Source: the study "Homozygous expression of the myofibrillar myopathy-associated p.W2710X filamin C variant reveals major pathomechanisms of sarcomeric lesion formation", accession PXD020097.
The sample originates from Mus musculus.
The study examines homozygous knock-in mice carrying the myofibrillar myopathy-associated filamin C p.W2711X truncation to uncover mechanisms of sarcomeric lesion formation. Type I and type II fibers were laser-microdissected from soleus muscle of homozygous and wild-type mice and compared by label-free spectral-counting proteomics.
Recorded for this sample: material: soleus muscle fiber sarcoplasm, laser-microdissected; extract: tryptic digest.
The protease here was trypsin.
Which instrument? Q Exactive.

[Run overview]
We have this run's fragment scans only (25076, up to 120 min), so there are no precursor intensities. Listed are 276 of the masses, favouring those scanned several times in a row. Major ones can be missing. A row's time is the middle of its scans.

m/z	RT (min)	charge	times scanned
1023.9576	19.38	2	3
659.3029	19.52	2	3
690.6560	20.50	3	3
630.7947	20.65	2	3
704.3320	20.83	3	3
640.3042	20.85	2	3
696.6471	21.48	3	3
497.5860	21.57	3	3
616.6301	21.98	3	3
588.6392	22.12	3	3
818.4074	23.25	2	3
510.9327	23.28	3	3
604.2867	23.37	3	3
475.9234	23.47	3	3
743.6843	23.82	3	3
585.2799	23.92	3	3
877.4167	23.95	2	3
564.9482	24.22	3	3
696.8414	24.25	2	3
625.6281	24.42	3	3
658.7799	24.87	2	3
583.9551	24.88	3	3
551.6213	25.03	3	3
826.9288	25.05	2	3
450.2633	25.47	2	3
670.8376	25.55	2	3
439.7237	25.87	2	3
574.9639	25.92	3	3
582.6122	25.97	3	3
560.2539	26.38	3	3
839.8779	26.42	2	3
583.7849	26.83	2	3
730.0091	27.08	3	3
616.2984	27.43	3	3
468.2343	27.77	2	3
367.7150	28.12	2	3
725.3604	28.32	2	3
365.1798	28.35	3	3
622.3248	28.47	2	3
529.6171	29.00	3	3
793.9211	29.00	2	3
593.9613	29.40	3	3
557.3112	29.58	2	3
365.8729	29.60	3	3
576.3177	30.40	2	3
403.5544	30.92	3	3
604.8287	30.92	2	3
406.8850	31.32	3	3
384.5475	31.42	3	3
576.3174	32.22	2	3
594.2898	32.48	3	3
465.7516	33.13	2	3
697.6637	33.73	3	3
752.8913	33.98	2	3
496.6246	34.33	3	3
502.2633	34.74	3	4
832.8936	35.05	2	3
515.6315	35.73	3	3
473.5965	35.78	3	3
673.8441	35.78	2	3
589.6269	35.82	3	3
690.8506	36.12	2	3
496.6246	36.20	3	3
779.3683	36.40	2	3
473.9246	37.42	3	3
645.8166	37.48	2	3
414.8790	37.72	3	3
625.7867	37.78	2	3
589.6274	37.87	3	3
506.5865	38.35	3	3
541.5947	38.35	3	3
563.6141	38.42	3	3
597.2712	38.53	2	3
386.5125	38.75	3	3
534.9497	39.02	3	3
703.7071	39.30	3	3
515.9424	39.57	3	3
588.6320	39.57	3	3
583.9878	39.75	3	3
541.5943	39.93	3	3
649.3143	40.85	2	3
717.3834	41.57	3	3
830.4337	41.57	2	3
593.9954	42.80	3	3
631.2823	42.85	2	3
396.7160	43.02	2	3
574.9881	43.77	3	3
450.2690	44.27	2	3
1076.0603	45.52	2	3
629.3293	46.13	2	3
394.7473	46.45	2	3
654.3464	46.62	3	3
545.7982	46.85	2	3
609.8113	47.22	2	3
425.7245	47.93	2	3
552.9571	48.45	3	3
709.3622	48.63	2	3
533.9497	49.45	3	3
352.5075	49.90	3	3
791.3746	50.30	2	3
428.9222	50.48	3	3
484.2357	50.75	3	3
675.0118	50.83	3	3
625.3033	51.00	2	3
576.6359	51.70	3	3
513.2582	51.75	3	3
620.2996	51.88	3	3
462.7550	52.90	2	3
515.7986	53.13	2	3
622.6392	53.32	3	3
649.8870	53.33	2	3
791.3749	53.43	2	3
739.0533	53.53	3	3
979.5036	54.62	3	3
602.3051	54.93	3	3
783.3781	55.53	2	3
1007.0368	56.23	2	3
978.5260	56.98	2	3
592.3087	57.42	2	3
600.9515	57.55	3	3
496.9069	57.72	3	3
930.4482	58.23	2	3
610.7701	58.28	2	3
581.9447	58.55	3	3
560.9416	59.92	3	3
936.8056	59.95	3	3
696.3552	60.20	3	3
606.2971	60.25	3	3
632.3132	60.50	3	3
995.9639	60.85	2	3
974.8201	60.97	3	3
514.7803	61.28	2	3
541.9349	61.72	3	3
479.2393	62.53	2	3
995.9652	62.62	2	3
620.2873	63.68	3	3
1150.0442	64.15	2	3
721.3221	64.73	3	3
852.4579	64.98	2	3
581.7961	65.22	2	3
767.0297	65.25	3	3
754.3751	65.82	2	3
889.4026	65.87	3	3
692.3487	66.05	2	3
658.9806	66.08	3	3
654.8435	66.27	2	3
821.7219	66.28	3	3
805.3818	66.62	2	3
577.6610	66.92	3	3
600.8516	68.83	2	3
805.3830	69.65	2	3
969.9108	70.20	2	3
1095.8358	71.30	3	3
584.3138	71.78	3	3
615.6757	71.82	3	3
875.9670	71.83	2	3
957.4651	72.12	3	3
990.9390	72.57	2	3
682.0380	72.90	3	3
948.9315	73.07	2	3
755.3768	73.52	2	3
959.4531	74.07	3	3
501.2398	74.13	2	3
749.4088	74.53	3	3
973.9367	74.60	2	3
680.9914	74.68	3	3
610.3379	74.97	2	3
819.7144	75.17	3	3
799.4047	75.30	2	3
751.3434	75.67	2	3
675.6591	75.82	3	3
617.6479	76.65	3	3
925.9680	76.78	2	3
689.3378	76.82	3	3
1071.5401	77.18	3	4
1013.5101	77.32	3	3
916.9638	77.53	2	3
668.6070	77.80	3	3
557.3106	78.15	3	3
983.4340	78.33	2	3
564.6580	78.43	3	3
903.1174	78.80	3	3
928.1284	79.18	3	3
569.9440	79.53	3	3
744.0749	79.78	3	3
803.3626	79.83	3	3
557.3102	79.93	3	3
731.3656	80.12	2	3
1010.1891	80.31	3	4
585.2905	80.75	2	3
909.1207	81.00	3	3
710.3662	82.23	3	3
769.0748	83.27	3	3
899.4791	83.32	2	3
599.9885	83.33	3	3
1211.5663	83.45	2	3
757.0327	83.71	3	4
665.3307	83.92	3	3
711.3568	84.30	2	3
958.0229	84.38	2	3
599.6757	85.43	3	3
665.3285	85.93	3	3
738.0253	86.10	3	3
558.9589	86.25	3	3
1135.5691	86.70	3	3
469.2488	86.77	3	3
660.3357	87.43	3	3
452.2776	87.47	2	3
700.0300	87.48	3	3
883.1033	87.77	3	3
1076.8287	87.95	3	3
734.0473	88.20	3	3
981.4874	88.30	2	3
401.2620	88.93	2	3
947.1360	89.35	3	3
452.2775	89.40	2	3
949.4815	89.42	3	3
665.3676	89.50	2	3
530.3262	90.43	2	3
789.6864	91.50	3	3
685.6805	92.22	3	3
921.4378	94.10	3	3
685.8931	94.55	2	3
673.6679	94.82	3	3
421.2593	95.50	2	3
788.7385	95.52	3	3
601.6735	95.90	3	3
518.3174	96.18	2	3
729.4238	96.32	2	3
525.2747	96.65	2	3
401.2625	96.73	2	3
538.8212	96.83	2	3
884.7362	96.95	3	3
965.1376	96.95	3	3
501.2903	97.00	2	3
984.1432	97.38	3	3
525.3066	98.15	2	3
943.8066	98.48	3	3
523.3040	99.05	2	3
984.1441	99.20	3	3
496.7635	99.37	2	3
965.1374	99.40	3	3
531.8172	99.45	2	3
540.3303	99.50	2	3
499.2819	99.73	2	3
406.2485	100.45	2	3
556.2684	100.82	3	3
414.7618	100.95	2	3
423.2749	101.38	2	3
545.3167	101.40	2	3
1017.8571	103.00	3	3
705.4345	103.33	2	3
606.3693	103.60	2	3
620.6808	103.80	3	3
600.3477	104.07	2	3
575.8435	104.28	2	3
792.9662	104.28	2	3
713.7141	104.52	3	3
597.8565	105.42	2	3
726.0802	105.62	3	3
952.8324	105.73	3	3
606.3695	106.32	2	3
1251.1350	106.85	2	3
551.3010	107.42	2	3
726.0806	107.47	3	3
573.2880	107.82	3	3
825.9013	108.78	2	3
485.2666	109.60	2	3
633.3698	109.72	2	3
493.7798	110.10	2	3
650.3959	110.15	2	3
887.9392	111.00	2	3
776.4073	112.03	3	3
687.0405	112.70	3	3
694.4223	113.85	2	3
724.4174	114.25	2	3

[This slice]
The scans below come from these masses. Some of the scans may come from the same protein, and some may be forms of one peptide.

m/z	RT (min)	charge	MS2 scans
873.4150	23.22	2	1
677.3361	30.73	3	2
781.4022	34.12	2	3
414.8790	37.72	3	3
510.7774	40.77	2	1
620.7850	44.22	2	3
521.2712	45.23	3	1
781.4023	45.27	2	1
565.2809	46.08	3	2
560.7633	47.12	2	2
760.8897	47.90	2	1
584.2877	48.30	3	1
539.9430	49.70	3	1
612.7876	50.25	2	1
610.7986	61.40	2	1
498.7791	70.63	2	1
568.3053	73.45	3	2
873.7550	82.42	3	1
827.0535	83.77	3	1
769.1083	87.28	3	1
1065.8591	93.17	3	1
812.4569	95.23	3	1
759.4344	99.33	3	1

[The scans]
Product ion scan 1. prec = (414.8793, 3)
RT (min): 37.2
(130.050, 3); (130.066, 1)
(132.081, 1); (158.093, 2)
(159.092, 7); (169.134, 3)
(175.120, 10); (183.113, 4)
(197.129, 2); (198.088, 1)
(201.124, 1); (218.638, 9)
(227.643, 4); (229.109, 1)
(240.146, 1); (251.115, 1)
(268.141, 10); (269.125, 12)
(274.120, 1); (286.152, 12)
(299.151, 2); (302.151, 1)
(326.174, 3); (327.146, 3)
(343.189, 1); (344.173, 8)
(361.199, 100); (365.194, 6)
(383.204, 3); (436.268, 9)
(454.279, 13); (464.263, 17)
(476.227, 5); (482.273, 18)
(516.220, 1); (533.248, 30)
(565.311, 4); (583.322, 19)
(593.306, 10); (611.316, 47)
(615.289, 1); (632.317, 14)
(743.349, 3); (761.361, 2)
Best match: ERPVEVGDWR [confident, 99%]
From: Troponin I, slow skeletal muscle (Tnni1, Q9WUZ5)
Marked peaks:
(130.050, 3) [?]; (130.066, 1) [?]
(132.081, 1) [?]; (158.093, 2) [y1-NH3]
(159.092, 7) [imm(W)]; (169.134, 3) [int(PV-CO)]
(175.120, 10) [y1]; (183.113, 4) [?]
(197.129, 2) [int(PV)]; (198.088, 1) [?]
(201.124, 1) [?]; (218.638, 9) [?]
(227.643, 4) [?]; (229.109, 1) [?]
(240.146, 1) [?]; (251.115, 1) [?]
(268.141, 10) [b2-H2O]; (269.125, 12) [b2-NH3]
(274.120, 1) [?]; (286.152, 12) [b2]
(299.151, 2) [?]; (302.151, 1) [?]
(326.174, 3) [int(PVE)]; (327.146, 3) [?]
(343.189, 1) [y2-H2O]; (344.173, 8) [y2-NH3]
(361.199, 100) [y2]; (365.194, 6) [b3-H2O]
(383.204, 3) [b3]; (436.268, 9) [?]
(454.279, 13) [a4]; (464.263, 17) [b4-H2O]
(476.227, 5) [y3]; (482.273, 18) [b4]
(516.220, 1) [y4-NH3]; (533.248, 30) [y4]
(565.311, 4) [?]; (583.322, 19) [a5]
(593.306, 10) [b5-H2O]; (611.316, 47) [b5]
(615.289, 1) [y5-NH3]; (632.317, 14) [y5]
(743.349, 3) [y6-H2O]; (761.361, 2) [y6]

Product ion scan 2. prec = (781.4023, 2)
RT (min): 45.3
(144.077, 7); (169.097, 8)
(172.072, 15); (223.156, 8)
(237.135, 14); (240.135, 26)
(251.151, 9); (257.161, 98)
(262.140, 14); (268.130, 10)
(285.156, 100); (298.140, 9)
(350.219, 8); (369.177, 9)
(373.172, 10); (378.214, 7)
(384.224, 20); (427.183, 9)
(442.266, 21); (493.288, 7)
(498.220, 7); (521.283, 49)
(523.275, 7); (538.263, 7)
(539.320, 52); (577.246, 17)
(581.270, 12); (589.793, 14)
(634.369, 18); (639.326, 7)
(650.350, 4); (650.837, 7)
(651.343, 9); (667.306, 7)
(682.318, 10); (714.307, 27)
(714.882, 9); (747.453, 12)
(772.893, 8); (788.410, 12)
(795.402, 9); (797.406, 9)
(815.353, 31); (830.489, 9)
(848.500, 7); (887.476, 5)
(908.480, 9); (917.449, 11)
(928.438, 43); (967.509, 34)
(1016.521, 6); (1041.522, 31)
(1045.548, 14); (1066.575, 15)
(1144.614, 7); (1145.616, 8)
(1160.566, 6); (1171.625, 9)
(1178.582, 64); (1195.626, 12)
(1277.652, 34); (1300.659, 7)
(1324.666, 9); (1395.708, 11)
Best match: (cam)-NLVHIITHGEEKD [fairly confident, 90%]
From: Myosin regulatory light chain 2, ventricular/cardiac muscle isoform (Myl2, P51667)
Marked peaks:
(144.077, 7) [a1]; (169.097, 8) [?]
(172.072, 15) [b1]; (223.156, 8) [int(HI-CO)]
(237.135, 14) [int(VH)]; (240.135, 26) [?]
(251.151, 9) [int(HI)]; (257.161, 98) [a2]
(262.140, 14) [y2]; (268.130, 10) [b2-NH3]
(285.156, 100) [b2]; (298.140, 9) [?]
(350.219, 8) [int(LVH)]; (369.177, 9) [?]
(373.172, 10) [y3-H2O]; (378.214, 7) [?]
(384.224, 20) [b3]; (427.183, 9) [?]
(442.266, 21) [?]; (493.288, 7) [b8++]
(498.220, 7) [?]; (521.283, 49) [b4]
(523.275, 7) [?]; (538.263, 7) [?]
(539.320, 52) [?]; (577.246, 17) [y5]
(581.270, 12) [?]; (589.793, 14) [y10++]
(634.369, 18) [b5]; (639.326, 7) [y11++]
(650.350, 4) [?]; (650.837, 7) [b11++]
(651.343, 9) [b11++ 13C]; (667.306, 7) [?]
(682.318, 10) [?]; (714.307, 27) [y6]
(714.882, 9) [b12++]; (747.453, 12) [b6]
(772.893, 8) [p-NH3++]; (788.410, 12) [?]
(795.402, 9) [?]; (797.406, 9) [?]
(815.353, 31) [y7]; (830.489, 9) [b7-H2O]
(848.500, 7) [b7]; (887.476, 5) [?]
(908.480, 9) [?]; (917.449, 11) [?]
(928.438, 43) [y8]; (967.509, 34) [?]
(1016.521, 6) [?]; (1041.522, 31) [y9]
(1045.548, 14) [?]; (1066.575, 15) [?]
(1144.614, 7) [?]; (1145.616, 8) [?]
(1160.566, 6) [y10-H2O]; (1171.625, 9) [b10]
(1178.582, 64) [y10]; (1195.626, 12) [?]
(1277.652, 34) [y11]; (1300.659, 7) [b11]
(1324.666, 9) [?]; (1395.708, 11) [?]

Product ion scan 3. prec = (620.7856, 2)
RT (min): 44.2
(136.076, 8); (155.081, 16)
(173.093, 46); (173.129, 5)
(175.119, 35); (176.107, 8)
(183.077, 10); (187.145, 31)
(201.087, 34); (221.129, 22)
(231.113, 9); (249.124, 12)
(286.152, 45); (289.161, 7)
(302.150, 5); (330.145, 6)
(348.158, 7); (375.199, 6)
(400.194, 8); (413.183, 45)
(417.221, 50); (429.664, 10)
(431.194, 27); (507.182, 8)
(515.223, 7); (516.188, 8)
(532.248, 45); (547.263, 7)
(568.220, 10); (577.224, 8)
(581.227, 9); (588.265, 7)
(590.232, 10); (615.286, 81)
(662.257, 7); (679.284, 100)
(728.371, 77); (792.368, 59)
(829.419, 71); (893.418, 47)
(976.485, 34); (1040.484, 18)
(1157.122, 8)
Best match: EAFTIM(ox)DQNR [confident, 99%]
From: Myosin regulatory light chain 2, ventricular/cardiac muscle isoform (Myl2, P51667) (or a close relative)
Marked peaks:
(136.076, 8) [?]; (155.081, 16) [?]
(173.093, 46) [a2]; (173.129, 5) [?]
(175.119, 35) [y1]; (176.107, 8) [?]
(183.077, 10) [b2-H2O]; (187.145, 31) [?]
(201.087, 34) [b2]; (221.129, 22) [int(FT-CO)]
(231.113, 9) [int(FT-H2O)]; (249.124, 12) [int(FT)]
(286.152, 45) [?]; (289.161, 7) [y2]
(302.150, 5) [?]; (330.145, 6) [b3-H2O]
(348.158, 7) [b3]; (375.199, 6) [?]
(400.194, 8) [y3-NH3]; (413.183, 45) [?]
(417.221, 50) [y3]; (429.664, 10) [?]
(431.194, 27) [b4-H2O]; (507.182, 8) [?]
(515.223, 7) [y4-NH3]; (516.188, 8) [?]
(532.248, 45) [y4]; (547.263, 7) [y9-H2O++]
(568.220, 10) [?]; (577.224, 8) [?]
(581.227, 9) [?]; (588.265, 7) [?]
(590.232, 10) [?]; (615.286, 81) [y5-CH4SO]
(662.257, 7) [y5-NH3]; (679.284, 100) [y5]
(728.371, 77) [y6-CH4SO]; (792.368, 59) [y6]
(829.419, 71) [y7-CH4SO]; (893.418, 47) [y7]
(976.485, 34) [y8-CH4SO]; (1040.484, 18) [y8]
(1157.122, 8) [?]

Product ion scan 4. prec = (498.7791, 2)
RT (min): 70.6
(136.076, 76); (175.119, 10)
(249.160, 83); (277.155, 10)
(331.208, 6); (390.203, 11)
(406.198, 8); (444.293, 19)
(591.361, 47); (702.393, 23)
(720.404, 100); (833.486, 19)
Best match: YLEFLVGR [confident, 99%]
From: Obscurin (Obscn, A2AAJ9)
Marked peaks:
(136.076, 76) [imm(Y)]; (175.119, 10) [y1]
(249.160, 83) [a2]; (277.155, 10) [b2]
(331.208, 6) [y3]; (390.203, 11) [int(LEF)]
(406.198, 8) [b3]; (444.293, 19) [y4]
(591.361, 47) [y5]; (702.393, 23) [y6-H2O]
(720.404, 100) [y6]; (833.486, 19) [y7]

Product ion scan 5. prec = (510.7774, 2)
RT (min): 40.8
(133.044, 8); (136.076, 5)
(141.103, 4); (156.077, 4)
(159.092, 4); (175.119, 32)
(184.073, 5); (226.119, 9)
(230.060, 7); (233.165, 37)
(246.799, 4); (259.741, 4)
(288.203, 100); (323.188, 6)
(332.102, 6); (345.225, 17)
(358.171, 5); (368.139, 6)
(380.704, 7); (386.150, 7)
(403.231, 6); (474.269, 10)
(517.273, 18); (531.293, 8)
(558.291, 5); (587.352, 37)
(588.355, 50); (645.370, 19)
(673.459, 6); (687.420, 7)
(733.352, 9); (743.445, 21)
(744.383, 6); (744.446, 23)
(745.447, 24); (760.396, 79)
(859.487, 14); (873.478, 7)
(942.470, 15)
Best match: FIDKNDLR [confident, 99%]
From: Myosin regulatory light chain 2, ventricular/cardiac muscle isoform (Myl2, P51667)
Marked peaks:
(133.044, 8) [?]; (136.076, 5) [?]
(141.103, 4) [?]; (156.077, 4) [?]
(159.092, 4) [?]; (175.119, 32) [y1]
(184.073, 5) [?]; (226.119, 9) [?]
(230.060, 7) [?]; (233.165, 37) [a2]
(246.799, 4) [?]; (259.741, 4) [?]
(288.203, 100) [y2]; (323.188, 6) [y5++]
(332.102, 6) [?]; (345.225, 17) [?]
(358.171, 5) [int(DKN)]; (368.139, 6) [?]
(380.704, 7) [y6++]; (386.150, 7) [?]
(403.231, 6) [y3]; (474.269, 10) [?]
(517.273, 18) [y4]; (531.293, 8) [?]
(558.291, 5) [?]; (587.352, 37) [?]
(588.355, 50) [?]; (645.370, 19) [y5]
(673.459, 6) [?]; (687.420, 7) [?]
(733.352, 9) [b6]; (743.445, 21) [?]
(744.383, 6) [?]; (744.446, 23) [?]
(745.447, 24) [?]; (760.396, 79) [y6]
(859.487, 14) [?]; (873.478, 7) [y7]
(942.470, 15) [?]

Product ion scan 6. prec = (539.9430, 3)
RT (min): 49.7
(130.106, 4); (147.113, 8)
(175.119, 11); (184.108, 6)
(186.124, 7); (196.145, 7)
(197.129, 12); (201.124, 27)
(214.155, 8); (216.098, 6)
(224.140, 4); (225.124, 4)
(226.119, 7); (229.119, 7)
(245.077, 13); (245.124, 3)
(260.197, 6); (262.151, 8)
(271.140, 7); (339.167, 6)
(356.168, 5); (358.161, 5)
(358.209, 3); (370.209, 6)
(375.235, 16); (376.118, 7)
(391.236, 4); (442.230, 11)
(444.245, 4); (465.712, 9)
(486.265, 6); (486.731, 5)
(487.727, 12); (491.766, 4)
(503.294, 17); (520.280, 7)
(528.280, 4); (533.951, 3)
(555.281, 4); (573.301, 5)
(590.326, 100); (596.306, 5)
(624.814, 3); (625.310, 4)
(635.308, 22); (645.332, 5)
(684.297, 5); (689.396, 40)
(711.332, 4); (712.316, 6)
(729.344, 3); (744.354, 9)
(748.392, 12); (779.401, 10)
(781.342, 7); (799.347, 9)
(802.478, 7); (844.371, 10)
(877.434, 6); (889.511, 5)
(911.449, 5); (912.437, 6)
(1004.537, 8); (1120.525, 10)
Best match: (cam)-VNVKNEEIDEMIK [leaning, 75%]
From: Myosin regulatory light chain 2, ventricular/cardiac muscle isoform (Myl2, P51667), if the peptide is right
Marked peaks:
(130.106, 4) [?]; (147.113, 8) [y1]
(175.119, 11) [?]; (184.108, 6) [?]
(186.124, 7) [?]; (196.145, 7) [?]
(197.129, 12) [?]; (201.124, 27) [?]
(214.155, 8) [?]; (216.098, 6) [?]
(224.140, 4) [?]; (225.124, 4) [?]
(226.119, 7) [?]; (229.119, 7) [?]
(245.077, 13) [?]; (245.124, 3) [?]
(260.197, 6) [y2]; (262.151, 8) [?]
(271.140, 7) [b2]; (339.167, 6) [?]
(356.168, 5) [?]; (358.161, 5) [?]
(358.209, 3) [?]; (370.209, 6) [b3]
(375.235, 16) [?]; (376.118, 7) [?]
(391.236, 4) [y3]; (442.230, 11) [?]
(444.245, 4) [?]; (465.712, 9) [?]
(486.265, 6) [?]; (486.731, 5) [?]
(487.727, 12) [?]; (491.766, 4) [?]
(503.294, 17) [?]; (520.280, 7) [y4]
(528.280, 4) [?]; (533.951, 3) [?]
(555.281, 4) [?]; (573.301, 5) [?]
(590.326, 100) [?]; (596.306, 5) [?]
(624.814, 3) [y10++]; (625.310, 4) [y10++ 13C]
(635.308, 22) [y5]; (645.332, 5) [?]
(684.297, 5) [?]; (689.396, 40) [?]
(711.332, 4) [?]; (712.316, 6) [?]
(729.344, 3) [?]; (744.354, 9) [?]
(748.392, 12) [y6]; (779.401, 10) [?]
(781.342, 7) [?]; (799.347, 9) [?]
(802.478, 7) [?]; (844.371, 10) [?]
(877.434, 6) [y7]; (889.511, 5) [?]
(911.449, 5) [?]; (912.437, 6) [?]
(1004.537, 8) [?]; (1120.525, 10) [y9]

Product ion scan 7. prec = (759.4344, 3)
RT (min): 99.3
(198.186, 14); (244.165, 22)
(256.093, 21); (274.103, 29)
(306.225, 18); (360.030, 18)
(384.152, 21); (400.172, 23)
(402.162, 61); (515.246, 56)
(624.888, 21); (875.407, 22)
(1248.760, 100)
Best match: (fo)-SSAQLVVSDIPVVLTRPLEPK [tentative, 40%]
From: Obscurin (Obscn, A2AAJ9), if the peptide is right
Marked peaks:
(198.186, 14) [?]; (244.165, 22) [y2]
(256.093, 21) [b3-H2O]; (274.103, 29) [b3]
(306.225, 18) [?]; (360.030, 18) [?]
(384.152, 21) [b4-H2O]; (400.172, 23) [?]
(402.162, 61) [b4]; (515.246, 56) [b5]
(624.888, 21) [y11++]; (875.407, 22) [?]
(1248.760, 100) [y11]

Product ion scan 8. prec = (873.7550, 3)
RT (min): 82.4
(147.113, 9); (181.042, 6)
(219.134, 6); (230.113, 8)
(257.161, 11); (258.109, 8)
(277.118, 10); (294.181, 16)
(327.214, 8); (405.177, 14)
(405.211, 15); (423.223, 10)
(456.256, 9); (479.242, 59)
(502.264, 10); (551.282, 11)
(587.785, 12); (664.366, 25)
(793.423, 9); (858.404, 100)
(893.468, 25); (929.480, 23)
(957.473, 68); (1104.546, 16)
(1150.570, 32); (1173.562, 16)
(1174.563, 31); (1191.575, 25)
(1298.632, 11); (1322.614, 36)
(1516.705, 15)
Best match: (cam)-RIEGGSSNVFSMFEQTQIQEFK [leaning, 70%]
From: Myosin regulatory light chain 2, ventricular/cardiac muscle isoform (Myl2, P51667), if the peptide is right
Marked peaks:
(147.113, 9) [y1]; (181.042, 6) [?]
(219.134, 6) [?]; (230.113, 8) [int(QT)]
(257.161, 11) [?]; (258.109, 8) [int(EQ)]
(277.118, 10) [int(FE)]; (294.181, 16) [y2]
(327.214, 8) [b2]; (405.177, 14) [int(FEQ)]
(405.211, 15) [y3-H2O]; (423.223, 10) [y3]
(456.256, 9) [b3]; (479.242, 59) [b9++]
(502.264, 10) [y8-H2O++]; (551.282, 11) [y4]
(587.785, 12) [?]; (664.366, 25) [y5]
(793.423, 9) [?]; (858.404, 100) [b8]
(893.468, 25) [y7]; (929.480, 23) [a9]
(957.473, 68) [b9]; (1104.546, 16) [b10]
(1150.570, 32) [y9]; (1173.562, 16) [b11-H2O]
(1174.563, 31) [?]; (1191.575, 25) [b11]
(1298.632, 11) [?]; (1322.614, 36) [b12]
(1516.705, 15) [?]

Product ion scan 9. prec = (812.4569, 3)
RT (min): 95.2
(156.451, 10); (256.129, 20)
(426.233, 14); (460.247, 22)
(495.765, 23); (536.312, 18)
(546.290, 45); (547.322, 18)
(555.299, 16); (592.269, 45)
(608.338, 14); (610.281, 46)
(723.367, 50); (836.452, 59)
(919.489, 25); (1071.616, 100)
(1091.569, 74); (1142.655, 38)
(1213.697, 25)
Best match: EHETIILTATIAAPSVAAVTWLK [fairly confident, 90%]
From: Obscurin (Obscn, A2AAJ9)
Marked peaks:
(156.451, 10) [?]; (256.129, 20) [int(APS)]
(426.233, 14) [int(PSVAA)]; (460.247, 22) [b8-H2O++]
(495.765, 23) [b9-H2O++]; (536.312, 18) [y10++]
(546.290, 45) [b10-H2O++]; (547.322, 18) [y4]
(555.299, 16) [b10++]; (592.269, 45) [b5-H2O]
(608.338, 14) [?]; (610.281, 46) [b5]
(723.367, 50) [b6]; (836.452, 59) [b7]
(919.489, 25) [b8-H2O]; (1071.616, 100) [y10]
(1091.569, 74) [b10-H2O]; (1142.655, 38) [y11]
(1213.697, 25) [y12]

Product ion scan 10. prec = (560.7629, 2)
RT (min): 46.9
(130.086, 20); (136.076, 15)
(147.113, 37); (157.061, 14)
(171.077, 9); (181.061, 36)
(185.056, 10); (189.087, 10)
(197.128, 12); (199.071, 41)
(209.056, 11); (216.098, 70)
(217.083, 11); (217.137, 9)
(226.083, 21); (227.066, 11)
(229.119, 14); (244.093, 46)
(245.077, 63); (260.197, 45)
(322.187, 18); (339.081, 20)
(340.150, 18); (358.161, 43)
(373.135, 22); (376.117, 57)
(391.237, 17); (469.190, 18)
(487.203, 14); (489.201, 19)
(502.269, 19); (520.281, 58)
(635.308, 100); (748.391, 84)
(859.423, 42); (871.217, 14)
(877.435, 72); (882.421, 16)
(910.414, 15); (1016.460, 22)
Best match: NEEIDEMIK [confident, 99%]
From: Myosin regulatory light chain 2, ventricular/cardiac muscle isoform (Myl2, P51667)
Marked peaks:
(130.086, 20) [y1-NH3]; (136.076, 15) [?]
(147.113, 37) [y1]; (157.061, 14) [?]
(171.077, 9) [?]; (181.061, 36) [?]
(185.056, 10) [?]; (189.087, 10) [?]
(197.128, 12) [?]; (199.071, 41) [?]
(209.056, 11) [?]; (216.098, 70) [a2]
(217.083, 11) [int(DE-CO)]; (217.137, 9) [?]
(226.083, 21) [b2-H2O]; (227.066, 11) [b2-NH3]
(229.119, 14) [int(ID)]; (244.093, 46) [b2]
(245.077, 63) [int(DE)]; (260.197, 45) [y2]
(322.187, 18) [?]; (339.081, 20) [?]
(340.150, 18) [int(EID-H2O)]; (358.161, 43) [int(EID)]
(373.135, 22) [b3]; (376.117, 57) [int(DEM)]
(391.237, 17) [y3]; (469.190, 18) [b4-NH3]
(487.203, 14) [int(EEID)]; (489.201, 19) [int(IDEM)]
(502.269, 19) [y4-H2O]; (520.281, 58) [y4]
(635.308, 100) [y5]; (748.391, 84) [y6]
(859.423, 42) [y7-H2O]; (871.217, 14) [?]
(877.435, 72) [y7]; (882.421, 16) [?]
(910.414, 15) [?]; (1016.460, 22) [?]

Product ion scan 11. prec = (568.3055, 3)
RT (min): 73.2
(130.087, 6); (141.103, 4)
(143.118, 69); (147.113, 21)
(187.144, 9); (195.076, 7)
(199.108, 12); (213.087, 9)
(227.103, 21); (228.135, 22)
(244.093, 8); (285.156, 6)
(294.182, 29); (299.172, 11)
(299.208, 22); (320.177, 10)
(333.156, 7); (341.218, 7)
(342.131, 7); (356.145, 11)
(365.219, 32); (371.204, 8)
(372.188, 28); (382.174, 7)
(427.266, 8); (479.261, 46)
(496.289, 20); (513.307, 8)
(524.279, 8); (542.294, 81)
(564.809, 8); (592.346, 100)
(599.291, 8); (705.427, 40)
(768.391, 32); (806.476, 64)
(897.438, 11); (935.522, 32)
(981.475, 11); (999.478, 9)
Best match: (cam)-LKGADPEETILNAFK [leaning, 65%]; else LK(cam)GADPEETILNAFK [doubtful, 10%]
From: Myosin regulatory light chain 2, ventricular/cardiac muscle isoform (Myl2, P51667), if the peptide is right
Marked peaks, taking the likeliest candidate:
(130.087, 6) [y1-NH3]; (141.103, 4) [b2-H2O++]
(143.118, 69) [a1]; (147.113, 21) [y1]
(187.144, 9) [?]; (195.076, 7) [?]
(199.108, 12) [int(PE-CO)]; (213.087, 9) [int(DP)]
(227.103, 21) [int(PE)]; (228.135, 22) [int(LN)]
(244.093, 8) [int(GAD)]; (285.156, 6) [?]
(294.182, 29) [y2]; (299.172, 11) [int(LNA)]
(299.208, 22) [b2]; (320.177, 10) [b6++]
(333.156, 7) [int(NAF)]; (341.218, 7) [int(ILN)]
(342.131, 7) [int(DPE)]; (356.145, 11) [int(PEE)]
(365.219, 32) [y3]; (371.204, 8) [?]
(372.188, 28) [int(KGAD)]; (382.174, 7) [?]
(427.266, 8) [b4]; (479.261, 46) [y4]
(496.289, 20) [?]; (513.307, 8) [?]
(524.279, 8) [b5-H2O]; (542.294, 81) [b5]
(564.809, 8) [?]; (592.346, 100) [y5]
(599.291, 8) [?]; (705.427, 40) [y6]
(768.391, 32) [b7]; (806.476, 64) [y7]
(897.438, 11) [b8]; (935.522, 32) [y8]
(981.475, 11) [?]; (999.478, 9) [?]

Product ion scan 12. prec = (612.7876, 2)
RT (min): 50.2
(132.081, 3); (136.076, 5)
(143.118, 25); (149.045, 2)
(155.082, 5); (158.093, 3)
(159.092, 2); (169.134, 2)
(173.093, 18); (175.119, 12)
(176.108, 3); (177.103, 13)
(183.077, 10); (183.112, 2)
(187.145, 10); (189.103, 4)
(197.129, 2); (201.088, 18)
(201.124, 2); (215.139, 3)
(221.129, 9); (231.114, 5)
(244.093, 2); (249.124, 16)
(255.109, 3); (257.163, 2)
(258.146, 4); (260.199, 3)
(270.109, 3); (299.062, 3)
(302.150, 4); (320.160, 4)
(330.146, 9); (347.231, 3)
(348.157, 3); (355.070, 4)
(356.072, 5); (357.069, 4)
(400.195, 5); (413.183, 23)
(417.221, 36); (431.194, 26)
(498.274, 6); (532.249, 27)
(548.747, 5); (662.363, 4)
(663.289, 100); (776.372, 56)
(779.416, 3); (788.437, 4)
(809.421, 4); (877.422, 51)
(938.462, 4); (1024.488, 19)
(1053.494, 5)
Relative to scan 3, this peptide measures about 16.00 Da lighter. The peaks in common include that scan's b2, b3, y1, y3 and y4. Shifted by that mass: that scan's y5 to 663.289, y6 to 776.372, y7 to 877.422, y8 to 1024.488.
Best match: EAFTIMDQNR [confident, 99%]
From: Myosin regulatory light chain 2, ventricular/cardiac muscle isoform (Myl2, P51667) (or a close relative)
Marked peaks:
(132.081, 3) [?]; (136.076, 5) [?]
(143.118, 25) [?]; (149.045, 2) [?]
(155.082, 5) [?]; (158.093, 3) [y1-NH3]
(159.092, 2) [?]; (169.134, 2) [?]
(173.093, 18) [a2]; (175.119, 12) [y1]
(176.108, 3) [?]; (177.103, 13) [?]
(183.077, 10) [b2-H2O]; (183.112, 2) [?]
(187.145, 10) [int(TI-CO)]; (189.103, 4) [?]
(197.129, 2) [int(TI-H2O)]; (201.088, 18) [b2]
(201.124, 2) [?]; (215.139, 3) [int(TI)]
(221.129, 9) [int(FT-CO)]; (231.114, 5) [int(FT-H2O)]
(244.093, 2) [int(DQ)]; (249.124, 16) [int(FT)]
(255.109, 3) [?]; (257.163, 2) [?]
(258.146, 4) [?]; (260.199, 3) [?]
(270.109, 3) [?]; (299.062, 3) [?]
(302.150, 4) [?]; (320.160, 4) [a3]
(330.146, 9) [b3-H2O]; (347.231, 3) [?]
(348.157, 3) [b3]; (355.070, 4) [?]
(356.072, 5) [?]; (357.069, 4) [?]
(400.195, 5) [y3-NH3]; (413.183, 23) [?]
(417.221, 36) [y3]; (431.194, 26) [b4-H2O]
(498.274, 6) [?]; (532.249, 27) [y4]
(548.747, 5) [?]; (662.363, 4) [?]
(663.289, 100) [y5]; (776.372, 56) [y6]
(779.416, 3) [?]; (788.437, 4) [?]
(809.421, 4) [?]; (877.422, 51) [y7]
(938.462, 4) [?]; (1024.488, 19) [y8]
(1053.494, 5) [?]

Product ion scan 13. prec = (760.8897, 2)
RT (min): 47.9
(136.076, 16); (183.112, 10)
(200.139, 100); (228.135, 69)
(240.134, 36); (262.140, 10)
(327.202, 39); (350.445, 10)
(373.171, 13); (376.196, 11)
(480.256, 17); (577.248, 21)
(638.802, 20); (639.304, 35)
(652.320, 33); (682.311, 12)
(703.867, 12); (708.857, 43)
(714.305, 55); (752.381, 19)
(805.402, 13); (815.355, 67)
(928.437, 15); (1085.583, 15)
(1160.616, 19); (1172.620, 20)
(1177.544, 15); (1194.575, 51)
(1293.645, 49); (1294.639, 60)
Relative to scan 2, the neutral mass is about 41.03 Da lighter. Shared peaks include that scan's y2, y5, y6, y7 and y8. Shifted by that mass: that scan's b4 to 480.256.
Best match: NLVH(ox)IITHGEEKD [fairly confident, 90%]
From: Myosin regulatory light chain 2, ventricular/cardiac muscle isoform (Myl2, P51667)
Marked peaks:
(136.076, 16) [?]; (183.112, 10) [?]
(200.139, 100) [a2]; (228.135, 69) [b2]
(240.134, 36) [?]; (262.140, 10) [y2]
(327.202, 39) [b3]; (350.445, 10) [?]
(373.171, 13) [y3-H2O]; (376.196, 11) [?]
(480.256, 17) [b4]; (577.248, 21) [y5]
(638.802, 20) [?]; (639.304, 35) [?]
(652.320, 33) [?]; (682.311, 12) [?]
(703.867, 12) [y12++]; (708.857, 43) [?]
(714.305, 55) [y6]; (752.381, 19) [p-NH3++]
(805.402, 13) [?]; (815.355, 67) [y7]
(928.437, 15) [y8]; (1085.583, 15) [?]
(1160.616, 19) [?]; (1172.620, 20) [?]
(1177.544, 15) [y10-NH3]; (1194.575, 51) [y10]
(1293.645, 49) [y11]; (1294.639, 60) [y11 13C]

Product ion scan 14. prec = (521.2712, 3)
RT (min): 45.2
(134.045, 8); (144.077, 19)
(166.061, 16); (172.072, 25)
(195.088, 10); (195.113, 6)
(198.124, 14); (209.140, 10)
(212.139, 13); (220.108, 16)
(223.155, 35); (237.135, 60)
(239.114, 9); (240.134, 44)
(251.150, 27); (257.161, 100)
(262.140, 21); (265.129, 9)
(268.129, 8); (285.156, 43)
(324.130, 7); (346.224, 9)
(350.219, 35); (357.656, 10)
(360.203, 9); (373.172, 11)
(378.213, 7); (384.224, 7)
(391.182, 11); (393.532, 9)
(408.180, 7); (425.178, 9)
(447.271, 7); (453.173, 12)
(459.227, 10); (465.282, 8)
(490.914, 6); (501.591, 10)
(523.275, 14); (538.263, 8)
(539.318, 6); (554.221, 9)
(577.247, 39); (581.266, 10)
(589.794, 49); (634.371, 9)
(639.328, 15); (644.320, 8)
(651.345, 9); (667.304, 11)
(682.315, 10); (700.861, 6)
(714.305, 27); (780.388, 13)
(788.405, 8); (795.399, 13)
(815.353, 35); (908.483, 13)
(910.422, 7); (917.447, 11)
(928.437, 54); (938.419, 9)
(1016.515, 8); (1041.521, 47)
The same neutral mass as scan 2, at another charge and at about the same time. Recurring here: that scan's y2, y5, y6, y7, y8, y9, y10++ and y11++.
Best match: (cam)-NLVHIITHGEEKD [fairly confident, 85%]
From: Myosin regulatory light chain 2, ventricular/cardiac muscle isoform (Myl2, P51667)
Marked peaks:
(134.045, 8) [y1]; (144.077, 19) [a1]
(166.061, 16) [?]; (172.072, 25) [b1]
(195.088, 10) [int(HG)]; (195.113, 6) [?]
(198.124, 14) [?]; (209.140, 10) [int(VH-CO)]
(212.139, 13) [?]; (220.108, 16) [?]
(223.155, 35) [int(HI-CO)]; (237.135, 60) [int(VH)]
(239.114, 9) [int(TH)]; (240.134, 44) [?]
(251.150, 27) [int(HI)]; (257.161, 100) [a2]
(262.140, 21) [y2]; (265.129, 9) [?]
(268.129, 8) [b2-NH3]; (285.156, 43) [b2]
(324.130, 7) [int(HGE)]; (346.224, 9) [?]
(350.219, 35) [int(LVH)]; (357.656, 10) [y6++]
(360.203, 9) [?]; (373.172, 11) [y3-H2O]
(378.213, 7) [?]; (384.224, 7) [b3]
(391.182, 11) [y3]; (393.532, 9) [y10+++]
(408.180, 7) [y7++]; (425.178, 9) [int(THGE)]
(447.271, 7) [?]; (453.173, 12) [int(HGEE)]
(459.227, 10) [?]; (465.282, 8) [int(HIIT)]
(490.914, 6) [?]; (501.591, 10) [?]
(523.275, 14) [?]; (538.263, 8) [?]
(539.318, 6) [?]; (554.221, 9) [?]
(577.247, 39) [y5]; (581.266, 10) [?]
(589.794, 49) [y10++]; (634.371, 9) [b5]
(639.328, 15) [y11++]; (644.320, 8) [?]
(651.345, 9) [?]; (667.304, 11) [?]
(682.315, 10) [?]; (700.861, 6) [?]
(714.305, 27) [y6]; (780.388, 13) [?]
(788.405, 8) [?]; (795.399, 13) [?]
(815.353, 35) [y7]; (908.483, 13) [?]
(910.422, 7) [y8-H2O]; (917.447, 11) [?]
(928.437, 54) [y8]; (938.419, 9) [?]
(1016.515, 8) [?]; (1041.521, 47) [y9]

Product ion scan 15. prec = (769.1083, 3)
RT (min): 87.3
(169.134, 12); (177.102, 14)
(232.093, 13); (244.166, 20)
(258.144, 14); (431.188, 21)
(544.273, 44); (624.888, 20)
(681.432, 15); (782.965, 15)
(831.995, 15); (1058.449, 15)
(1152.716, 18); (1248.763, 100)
Best match: (cam)-SSAQLVVSDIPVVLTRPLEPK [tentative, 40%]
From: Obscurin (Obscn, A2AAJ9), if the peptide is right
Marked peaks:
(169.134, 12) [?]; (177.102, 14) [?]
(232.093, 13) [b2]; (244.166, 20) [y2]
(258.144, 14) [?]; (431.188, 21) [b4]
(544.273, 44) [b5]; (624.888, 20) [y11++]
(681.432, 15) [y12++]; (782.965, 15) [?]
(831.995, 15) [y15++]; (1058.449, 15) [?]
(1152.716, 18) [?]; (1248.763, 100) [y11]

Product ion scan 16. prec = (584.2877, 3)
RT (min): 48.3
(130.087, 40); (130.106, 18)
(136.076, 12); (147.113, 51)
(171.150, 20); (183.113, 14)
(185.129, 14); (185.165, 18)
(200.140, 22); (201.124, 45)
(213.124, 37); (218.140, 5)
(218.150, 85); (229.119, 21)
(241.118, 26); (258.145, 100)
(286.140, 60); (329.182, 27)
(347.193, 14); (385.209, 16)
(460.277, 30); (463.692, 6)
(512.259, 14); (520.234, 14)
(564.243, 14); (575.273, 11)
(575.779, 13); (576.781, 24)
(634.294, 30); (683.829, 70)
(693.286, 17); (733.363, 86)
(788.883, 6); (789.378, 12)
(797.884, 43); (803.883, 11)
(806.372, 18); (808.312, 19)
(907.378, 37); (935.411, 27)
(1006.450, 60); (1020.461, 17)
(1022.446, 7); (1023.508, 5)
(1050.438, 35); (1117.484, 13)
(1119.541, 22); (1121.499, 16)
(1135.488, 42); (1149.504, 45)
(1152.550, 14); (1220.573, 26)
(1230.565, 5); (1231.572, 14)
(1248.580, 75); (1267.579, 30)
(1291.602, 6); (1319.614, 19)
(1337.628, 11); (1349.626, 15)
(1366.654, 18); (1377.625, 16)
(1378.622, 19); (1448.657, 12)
Best match: (cam)-VEVVDEERYDIEAK [fairly confident, 85%]
From: Troponin I, slow skeletal muscle (Tnni1, Q9WUZ5)
Marked peaks:
(130.087, 40) [y1-NH3]; (130.106, 18) [?]
(136.076, 12) [imm(Y)]; (147.113, 51) [y1]
(171.150, 20) [?]; (183.113, 14) [?]
(185.129, 14) [?]; (185.165, 18) [?]
(200.140, 22) [y2-H2O]; (201.124, 45) [y2-NH3]
(213.124, 37) [?]; (218.140, 5) [?]
(218.150, 85) [y2]; (229.119, 21) [int(EV)]
(241.118, 26) [?]; (258.145, 100) [a2]
(286.140, 60) [b2]; (329.182, 27) [y3-H2O]
(347.193, 14) [y3]; (385.209, 16) [b3]
(460.277, 30) [y4]; (463.692, 6) [?]
(512.259, 14) [y8++]; (520.234, 14) [?]
(564.243, 14) [int(ERYD)]; (575.273, 11) [?]
(575.779, 13) [?]; (576.781, 24) [y9++]
(634.294, 30) [y10++]; (683.829, 70) [y11++]
(693.286, 17) [?]; (733.363, 86) [y12++]
(788.883, 6) [y13-H2O++]; (789.378, 12) [y13-NH3++]
(797.884, 43) [y13++]; (803.883, 11) [?]
(806.372, 18) [?]; (808.312, 19) [?]
(907.378, 37) [?]; (935.411, 27) [?]
(1006.450, 60) [?]; (1020.461, 17) [?]
(1022.446, 7) [?]; (1023.508, 5) [y8]
(1050.438, 35) [?]; (1117.484, 13) [?]
(1119.541, 22) [?]; (1121.499, 16) [?]
(1135.488, 42) [?]; (1149.504, 45) [?]
(1152.550, 14) [y9]; (1220.573, 26) [?]
(1230.565, 5) [?]; (1231.572, 14) [?]
(1248.580, 75) [?]; (1267.579, 30) [y10]
(1291.602, 6) [?]; (1319.614, 19) [?]
(1337.628, 11) [?]; (1349.626, 15) [y11-NH3]
(1366.654, 18) [y11]; (1377.625, 16) [?]
(1378.622, 19) [?]; (1448.657, 12) [?]

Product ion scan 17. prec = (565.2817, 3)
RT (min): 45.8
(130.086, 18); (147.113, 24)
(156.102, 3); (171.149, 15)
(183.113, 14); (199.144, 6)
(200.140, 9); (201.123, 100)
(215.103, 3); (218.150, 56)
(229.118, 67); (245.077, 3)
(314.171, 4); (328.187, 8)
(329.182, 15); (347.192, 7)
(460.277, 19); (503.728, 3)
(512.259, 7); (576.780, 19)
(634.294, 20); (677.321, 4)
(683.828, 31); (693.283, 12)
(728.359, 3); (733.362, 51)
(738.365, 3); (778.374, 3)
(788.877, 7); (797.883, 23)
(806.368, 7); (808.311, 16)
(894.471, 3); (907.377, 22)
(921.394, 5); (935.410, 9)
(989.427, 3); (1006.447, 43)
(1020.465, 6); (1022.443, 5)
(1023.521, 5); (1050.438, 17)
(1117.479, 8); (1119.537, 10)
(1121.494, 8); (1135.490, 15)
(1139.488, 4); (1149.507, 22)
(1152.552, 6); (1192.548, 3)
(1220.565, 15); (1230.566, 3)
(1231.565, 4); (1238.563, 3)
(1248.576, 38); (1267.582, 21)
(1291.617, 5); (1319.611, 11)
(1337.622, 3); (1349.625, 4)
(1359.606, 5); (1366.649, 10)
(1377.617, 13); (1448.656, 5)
Compared with scan 16, this peptide measures about 57.02 Da lighter. Shared peaks include that scan's y9, y9++, y10, y10++, y11, y11++, y12++ and y13++. Shifted by that mass: scan 16's b2 to 229.118, b3 to 328.187.
Best match: VEVVDEERYDIEAK [confident, 99%]
From: Troponin I, slow skeletal muscle (Tnni1, Q9WUZ5)
Marked peaks:
(130.086, 18) [y1-NH3]; (147.113, 24) [y1]
(156.102, 3) [?]; (171.149, 15) [int(VV-CO)]
(183.113, 14) [?]; (199.144, 6) [int(VV)]
(200.140, 9) [y2-H2O]; (201.123, 100) [a2]
(215.103, 3) [int(VD)]; (218.150, 56) [y2]
(229.118, 67) [b2]; (245.077, 3) [int(DE)]
(314.171, 4) [int(VVD)]; (328.187, 8) [b3]
(329.182, 15) [y3-H2O]; (347.192, 7) [y3]
(460.277, 19) [y4]; (503.728, 3) [?]
(512.259, 7) [y8++]; (576.780, 19) [y9++]
(634.294, 20) [y10++]; (677.321, 4) [?]
(683.828, 31) [y11++]; (693.283, 12) [?]
(728.359, 3) [?]; (733.362, 51) [y12++]
(738.365, 3) [y6]; (778.374, 3) [?]
(788.877, 7) [y13-H2O++]; (797.883, 23) [y13++]
(806.368, 7) [?]; (808.311, 16) [?]
(894.471, 3) [y7]; (907.377, 22) [?]
(921.394, 5) [?]; (935.410, 9) [?]
(989.427, 3) [?]; (1006.447, 43) [?]
(1020.465, 6) [?]; (1022.443, 5) [?]
(1023.521, 5) [y8]; (1050.438, 17) [?]
(1117.479, 8) [?]; (1119.537, 10) [b9]
(1121.494, 8) [?]; (1135.490, 15) [?]
(1139.488, 4) [?]; (1149.507, 22) [?]
(1152.552, 6) [y9]; (1192.548, 3) [?]
(1220.565, 15) [?]; (1230.566, 3) [?]
(1231.565, 4) [?]; (1238.563, 3) [?]
(1248.576, 38) [?]; (1267.582, 21) [y10]
(1291.617, 5) [?]; (1319.611, 11) [?]
(1337.622, 3) [?]; (1349.625, 4) [y11-NH3]
(1359.606, 5) [?]; (1366.649, 10) [y11]
(1377.617, 13) [?]; (1448.656, 5) [?]

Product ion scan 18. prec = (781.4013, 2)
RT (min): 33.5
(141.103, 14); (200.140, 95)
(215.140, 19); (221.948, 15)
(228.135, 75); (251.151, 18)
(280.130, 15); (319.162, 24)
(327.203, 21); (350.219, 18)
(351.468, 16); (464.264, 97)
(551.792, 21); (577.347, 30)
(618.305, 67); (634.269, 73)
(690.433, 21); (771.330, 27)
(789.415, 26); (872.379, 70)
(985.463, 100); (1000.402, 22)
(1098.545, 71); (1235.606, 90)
Best match: NLVHIITHGEEK(cam)D [tentative, 45%]; else NLVHIITHGEEKD(cam) [doubtful, 25%]
From: Myosin regulatory light chain 2, ventricular/cardiac muscle isoform (Myl2, P51667), if the peptide is right
Marked peaks, taking the likeliest candidate:
(141.103, 14) [?]; (200.140, 95) [a2]
(215.140, 19) [int(IT)]; (221.948, 15) [?]
(228.135, 75) [b2]; (251.151, 18) [int(HI)]
(280.130, 15) [?]; (319.162, 24) [y2]
(327.203, 21) [b3]; (350.219, 18) [int(LVH)]
(351.468, 16) [?]; (464.264, 97) [b4]
(551.792, 21) [?]; (577.347, 30) [b5]
(618.305, 67) [y10++]; (634.269, 73) [y5]
(690.433, 21) [b6]; (771.330, 27) [y6]
(789.415, 26) [?]; (872.379, 70) [y7]
(985.463, 100) [y8]; (1000.402, 22) [?]
(1098.545, 71) [y9]; (1235.606, 90) [y10]

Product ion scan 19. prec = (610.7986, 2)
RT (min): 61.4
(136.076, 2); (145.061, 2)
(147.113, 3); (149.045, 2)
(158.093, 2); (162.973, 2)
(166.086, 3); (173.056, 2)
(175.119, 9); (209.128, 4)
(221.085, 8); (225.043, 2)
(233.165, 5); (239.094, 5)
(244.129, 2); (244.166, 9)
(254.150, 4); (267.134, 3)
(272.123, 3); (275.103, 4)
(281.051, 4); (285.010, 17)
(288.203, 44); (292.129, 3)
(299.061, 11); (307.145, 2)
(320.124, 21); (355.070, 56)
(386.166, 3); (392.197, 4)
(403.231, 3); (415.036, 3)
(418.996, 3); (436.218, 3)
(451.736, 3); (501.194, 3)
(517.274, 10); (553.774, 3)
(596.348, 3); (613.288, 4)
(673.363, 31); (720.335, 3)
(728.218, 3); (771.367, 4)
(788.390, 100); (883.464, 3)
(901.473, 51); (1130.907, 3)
Against scan 5, this peptide measures about 200.04 Da heavier. Shared peaks include scan 5's y1, y2, y3 and y4.
Best match: DGFIDK(fo)NDLR [fairly confident, 90%]
From: Myosin regulatory light chain 2, ventricular/cardiac muscle isoform (Myl2, P51667)
Marked peaks:
(136.076, 2) [?]; (145.061, 2) [a2]
(147.113, 3) [?]; (149.045, 2) [?]
(158.093, 2) [y1-NH3]; (162.973, 2) [?]
(166.086, 3) [?]; (173.056, 2) [b2]
(175.119, 9) [y1]; (209.128, 4) [?]
(221.085, 8) [?]; (225.043, 2) [?]
(233.165, 5) [?]; (239.094, 5) [?]
(244.129, 2) [int(DK(fo)-CO)]; (244.166, 9) [?]
(254.150, 4) [?]; (267.134, 3) [?]
(272.123, 3) [int(DK(fo))]; (275.103, 4) [?]
(281.051, 4) [?]; (285.010, 17) [?]
(288.203, 44) [y2]; (292.129, 3) [a3]
(299.061, 11) [?]; (307.145, 2) [?]
(320.124, 21) [b3]; (355.070, 56) [?]
(386.166, 3) [int(DK(fo)N)]; (392.197, 4) [?]
(403.231, 3) [y3]; (415.036, 3) [?]
(418.996, 3) [?]; (436.218, 3) [?]
(451.736, 3) [?]; (501.194, 3) [int(DK(fo)ND)]
(517.274, 10) [y4]; (553.774, 3) [?]
(596.348, 3) [?]; (613.288, 4) [?]
(673.363, 31) [y5]; (720.335, 3) [?]
(728.218, 3) [?]; (771.367, 4) [y6-NH3]
(788.390, 100) [y6]; (883.464, 3) [y7-H2O]
(901.473, 51) [y7]; (1130.907, 3) [?]

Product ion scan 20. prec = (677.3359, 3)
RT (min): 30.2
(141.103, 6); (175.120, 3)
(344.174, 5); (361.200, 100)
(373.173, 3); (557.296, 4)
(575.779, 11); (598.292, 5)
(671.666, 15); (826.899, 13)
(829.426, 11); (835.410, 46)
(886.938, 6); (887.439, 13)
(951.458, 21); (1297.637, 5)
Best match: KEDTEK(cam)ERPVEVGDWR [doubtful, 15%]; else KEDTE(cam)KERPVEVGDWR [doubtful, 10%]; else KEDTEKE(cam)RPVEVGDWR [doubtful, 10%]
From: Troponin I, slow skeletal muscle (Tnni1, Q9WUZ5), if the peptide is right
Marked peaks, taking the likeliest candidate:
(141.103, 6) [?]; (175.120, 3) [y1]
(344.174, 5) [y2-NH3]; (361.200, 100) [y2]
(373.173, 3) [b3]; (557.296, 4) [y9++]
(575.779, 11) [?]; (598.292, 5) [?]
(671.666, 15) [p-NH3+++]; (826.899, 13) [b14-NH3++]
(829.426, 11) [y13++]; (835.410, 46) [b14++]
(886.938, 6) [y14++]; (887.439, 13) [?]
(951.458, 21) [y15++]; (1297.637, 5) [?]

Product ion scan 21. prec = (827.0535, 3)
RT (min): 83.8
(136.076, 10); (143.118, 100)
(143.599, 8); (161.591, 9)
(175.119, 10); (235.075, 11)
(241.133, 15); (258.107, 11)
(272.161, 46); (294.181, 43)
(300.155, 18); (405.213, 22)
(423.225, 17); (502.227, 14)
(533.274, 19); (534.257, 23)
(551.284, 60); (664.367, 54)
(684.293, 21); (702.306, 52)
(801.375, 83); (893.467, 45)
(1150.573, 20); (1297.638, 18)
Best match: (cam)-IEGGSSNVFSM(ox)FEQTQIQEFK [leaning, 65%]; else IE(cam)GGSSNVFSM(ox)FEQTQIQEFK [doubtful, 5%]
From: Myosin regulatory light chain 2, ventricular/cardiac muscle isoform (Myl2, P51667), if the peptide is right
Marked peaks, taking the likeliest candidate:
(136.076, 10) [?]; (143.118, 100) [a1]
(143.599, 8) [?]; (161.591, 9) [?]
(175.119, 10) [?]; (235.075, 11) [int(SM(ox))]
(241.133, 15) [?]; (258.107, 11) [int(EQ)]
(272.161, 46) [a2]; (294.181, 43) [y2]
(300.155, 18) [b2]; (405.213, 22) [y3-H2O]
(423.225, 17) [y3]; (502.227, 14) [?]
(533.274, 19) [y4-H2O]; (534.257, 23) [y4-NH3]
(551.284, 60) [y4]; (664.367, 54) [y5]
(684.293, 21) [b7-H2O]; (702.306, 52) [b7]
(801.375, 83) [b8]; (893.467, 45) [y7]
(1150.573, 20) [y9]; (1297.638, 18) [y10]

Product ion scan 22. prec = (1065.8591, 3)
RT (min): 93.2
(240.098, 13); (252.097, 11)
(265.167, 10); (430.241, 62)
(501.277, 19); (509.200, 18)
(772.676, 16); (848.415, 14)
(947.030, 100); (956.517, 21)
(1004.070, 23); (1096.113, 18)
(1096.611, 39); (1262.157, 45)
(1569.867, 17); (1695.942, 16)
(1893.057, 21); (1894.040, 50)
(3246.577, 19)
Best match: EQEGTESDEGQLPQVLEELKDLQVAPGTR [tentative, 60%]
From: Obscurin (Obscn, A2AAJ9), if the peptide is right
Marked peaks:
(240.098, 13) [b2-H2O]; (252.097, 11) [?]
(265.167, 10) [?]; (430.241, 62) [y4]
(501.277, 19) [y5]; (509.200, 18) [?]
(772.676, 16) [?]; (848.415, 14) [?]
(947.030, 100) [y17++]; (956.517, 21) [y9]
(1004.070, 23) [?]; (1096.113, 18) [y20++]
(1096.611, 39) [y20++ 13C]; (1262.157, 45) [?]
(1569.867, 17) [?]; (1695.942, 16) [?]
(1893.057, 21) [y17]; (1894.040, 50) [?]
(3246.577, 19) [?]

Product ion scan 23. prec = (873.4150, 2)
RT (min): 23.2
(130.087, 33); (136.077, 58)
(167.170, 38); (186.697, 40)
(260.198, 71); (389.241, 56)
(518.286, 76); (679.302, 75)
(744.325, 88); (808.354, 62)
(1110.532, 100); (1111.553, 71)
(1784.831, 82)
Best match: YSQKED(cam)KYEEEIK [doubtful, 20%]; else (cam)-YSQKEDKYEEEIK [doubtful, 10%]
From: Tropomyosin alpha-1 chain (Tpm1, P58771) (or a close relative), if the peptide is right
Marked peaks, taking the likeliest candidate:
(130.087, 33) [y1-NH3]; (136.077, 58) [imm(Y)]
(167.170, 38) [?]; (186.697, 40) [?]
(260.198, 71) [y2]; (389.241, 56) [y3]
(518.286, 76) [y4]; (679.302, 75) [b10++]
(744.325, 88) [?]; (808.354, 62) [b6]
(1110.532, 100) [y8]; (1111.553, 71) [?]
(1784.831, 82) [?]

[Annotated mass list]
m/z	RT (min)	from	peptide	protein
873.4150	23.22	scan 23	YSQKED(cam)KYEEEIK (only a guess)	Tpm1 (or a close relative), if the peptide is right
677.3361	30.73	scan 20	KEDTEK(cam)ERPVEVGDWR (only a guess)	Tnni1, if the peptide is right
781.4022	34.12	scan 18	NLVHIITHGEEK(cam)D (only a guess)	Myl2, if the peptide is right
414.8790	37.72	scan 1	ERPVEVGDWR	Tnni1
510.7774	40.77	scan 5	FIDKNDLR	Myl2
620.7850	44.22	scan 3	EAFTIM(ox)DQNR	Myl2 (or a close relative)
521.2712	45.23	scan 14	(cam)-NLVHIITHGEEKD	Myl2
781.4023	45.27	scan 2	(cam)-NLVHIITHGEEKD	Myl2
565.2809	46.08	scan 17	VEVVDEERYDIEAK	Tnni1
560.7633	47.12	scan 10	NEEIDEMIK	Myl2
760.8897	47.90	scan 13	NLVH(ox)IITHGEEKD	Myl2
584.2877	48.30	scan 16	(cam)-VEVVDEERYDIEAK	Tnni1
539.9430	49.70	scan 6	(cam)-VNVKNEEIDEMIK (uncertain)	Myl2, if the peptide is right
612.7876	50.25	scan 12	EAFTIMDQNR	Myl2 (or a close relative)
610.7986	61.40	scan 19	DGFIDK(fo)NDLR	Myl2
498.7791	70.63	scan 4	YLEFLVGR	Obscn
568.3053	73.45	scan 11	(cam)-LKGADPEETILNAFK (uncertain)	Myl2, if the peptide is right
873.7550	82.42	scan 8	(cam)-RIEGGSSNVFSMFEQTQIQEFK (uncertain)	Myl2, if the peptide is right
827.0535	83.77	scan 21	(cam)-IEGGSSNVFSM(ox)FEQTQIQEFK (uncertain)	Myl2, if the peptide is right
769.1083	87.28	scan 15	(cam)-SSAQLVVSDIPVVLTRPLEPK (only a guess)	Obscn, if the peptide is right
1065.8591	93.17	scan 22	EQEGTESDEGQLPQVLEELKDLQVAPGTR (uncertain)	Obscn, if the peptide is right
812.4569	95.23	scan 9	EHETIILTATIAAPSVAAVTWLK	Obscn
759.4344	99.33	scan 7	(fo)-SSAQLVVSDIPVVLTRPLEPK (only a guess)	Obscn, if the peptide is right

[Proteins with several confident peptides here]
- Scans 1, 16 and 17: 2 peptides of Troponin I, slow skeletal muscle (Tnni1, Q9WUZ5). These scans cover residues 73-86 and 153-162 of its 187 residues. Scan 20 may belong here too.
- Scans 2, 3, 5, 10, 12, 13, 14 and 19: 5 peptides of Myosin regulatory light chain 2, ventricular/cardiac muscle isoform (Myl2, P51667). These scans cover residues 31-50, 63-71 and 154-166 of its 166 residues. 1 of the peptides could also come from a close relative. Scans 6, 8, 11, 18 and 21 may belong here too.
- Scans 4 and 9: 2 peptides of Obscurin (Obscn, A2AAJ9). These scans cover residues 2165-2187 and 6730-6737 of its 8886 residues. Scans 7, 15 and 22 may belong here too.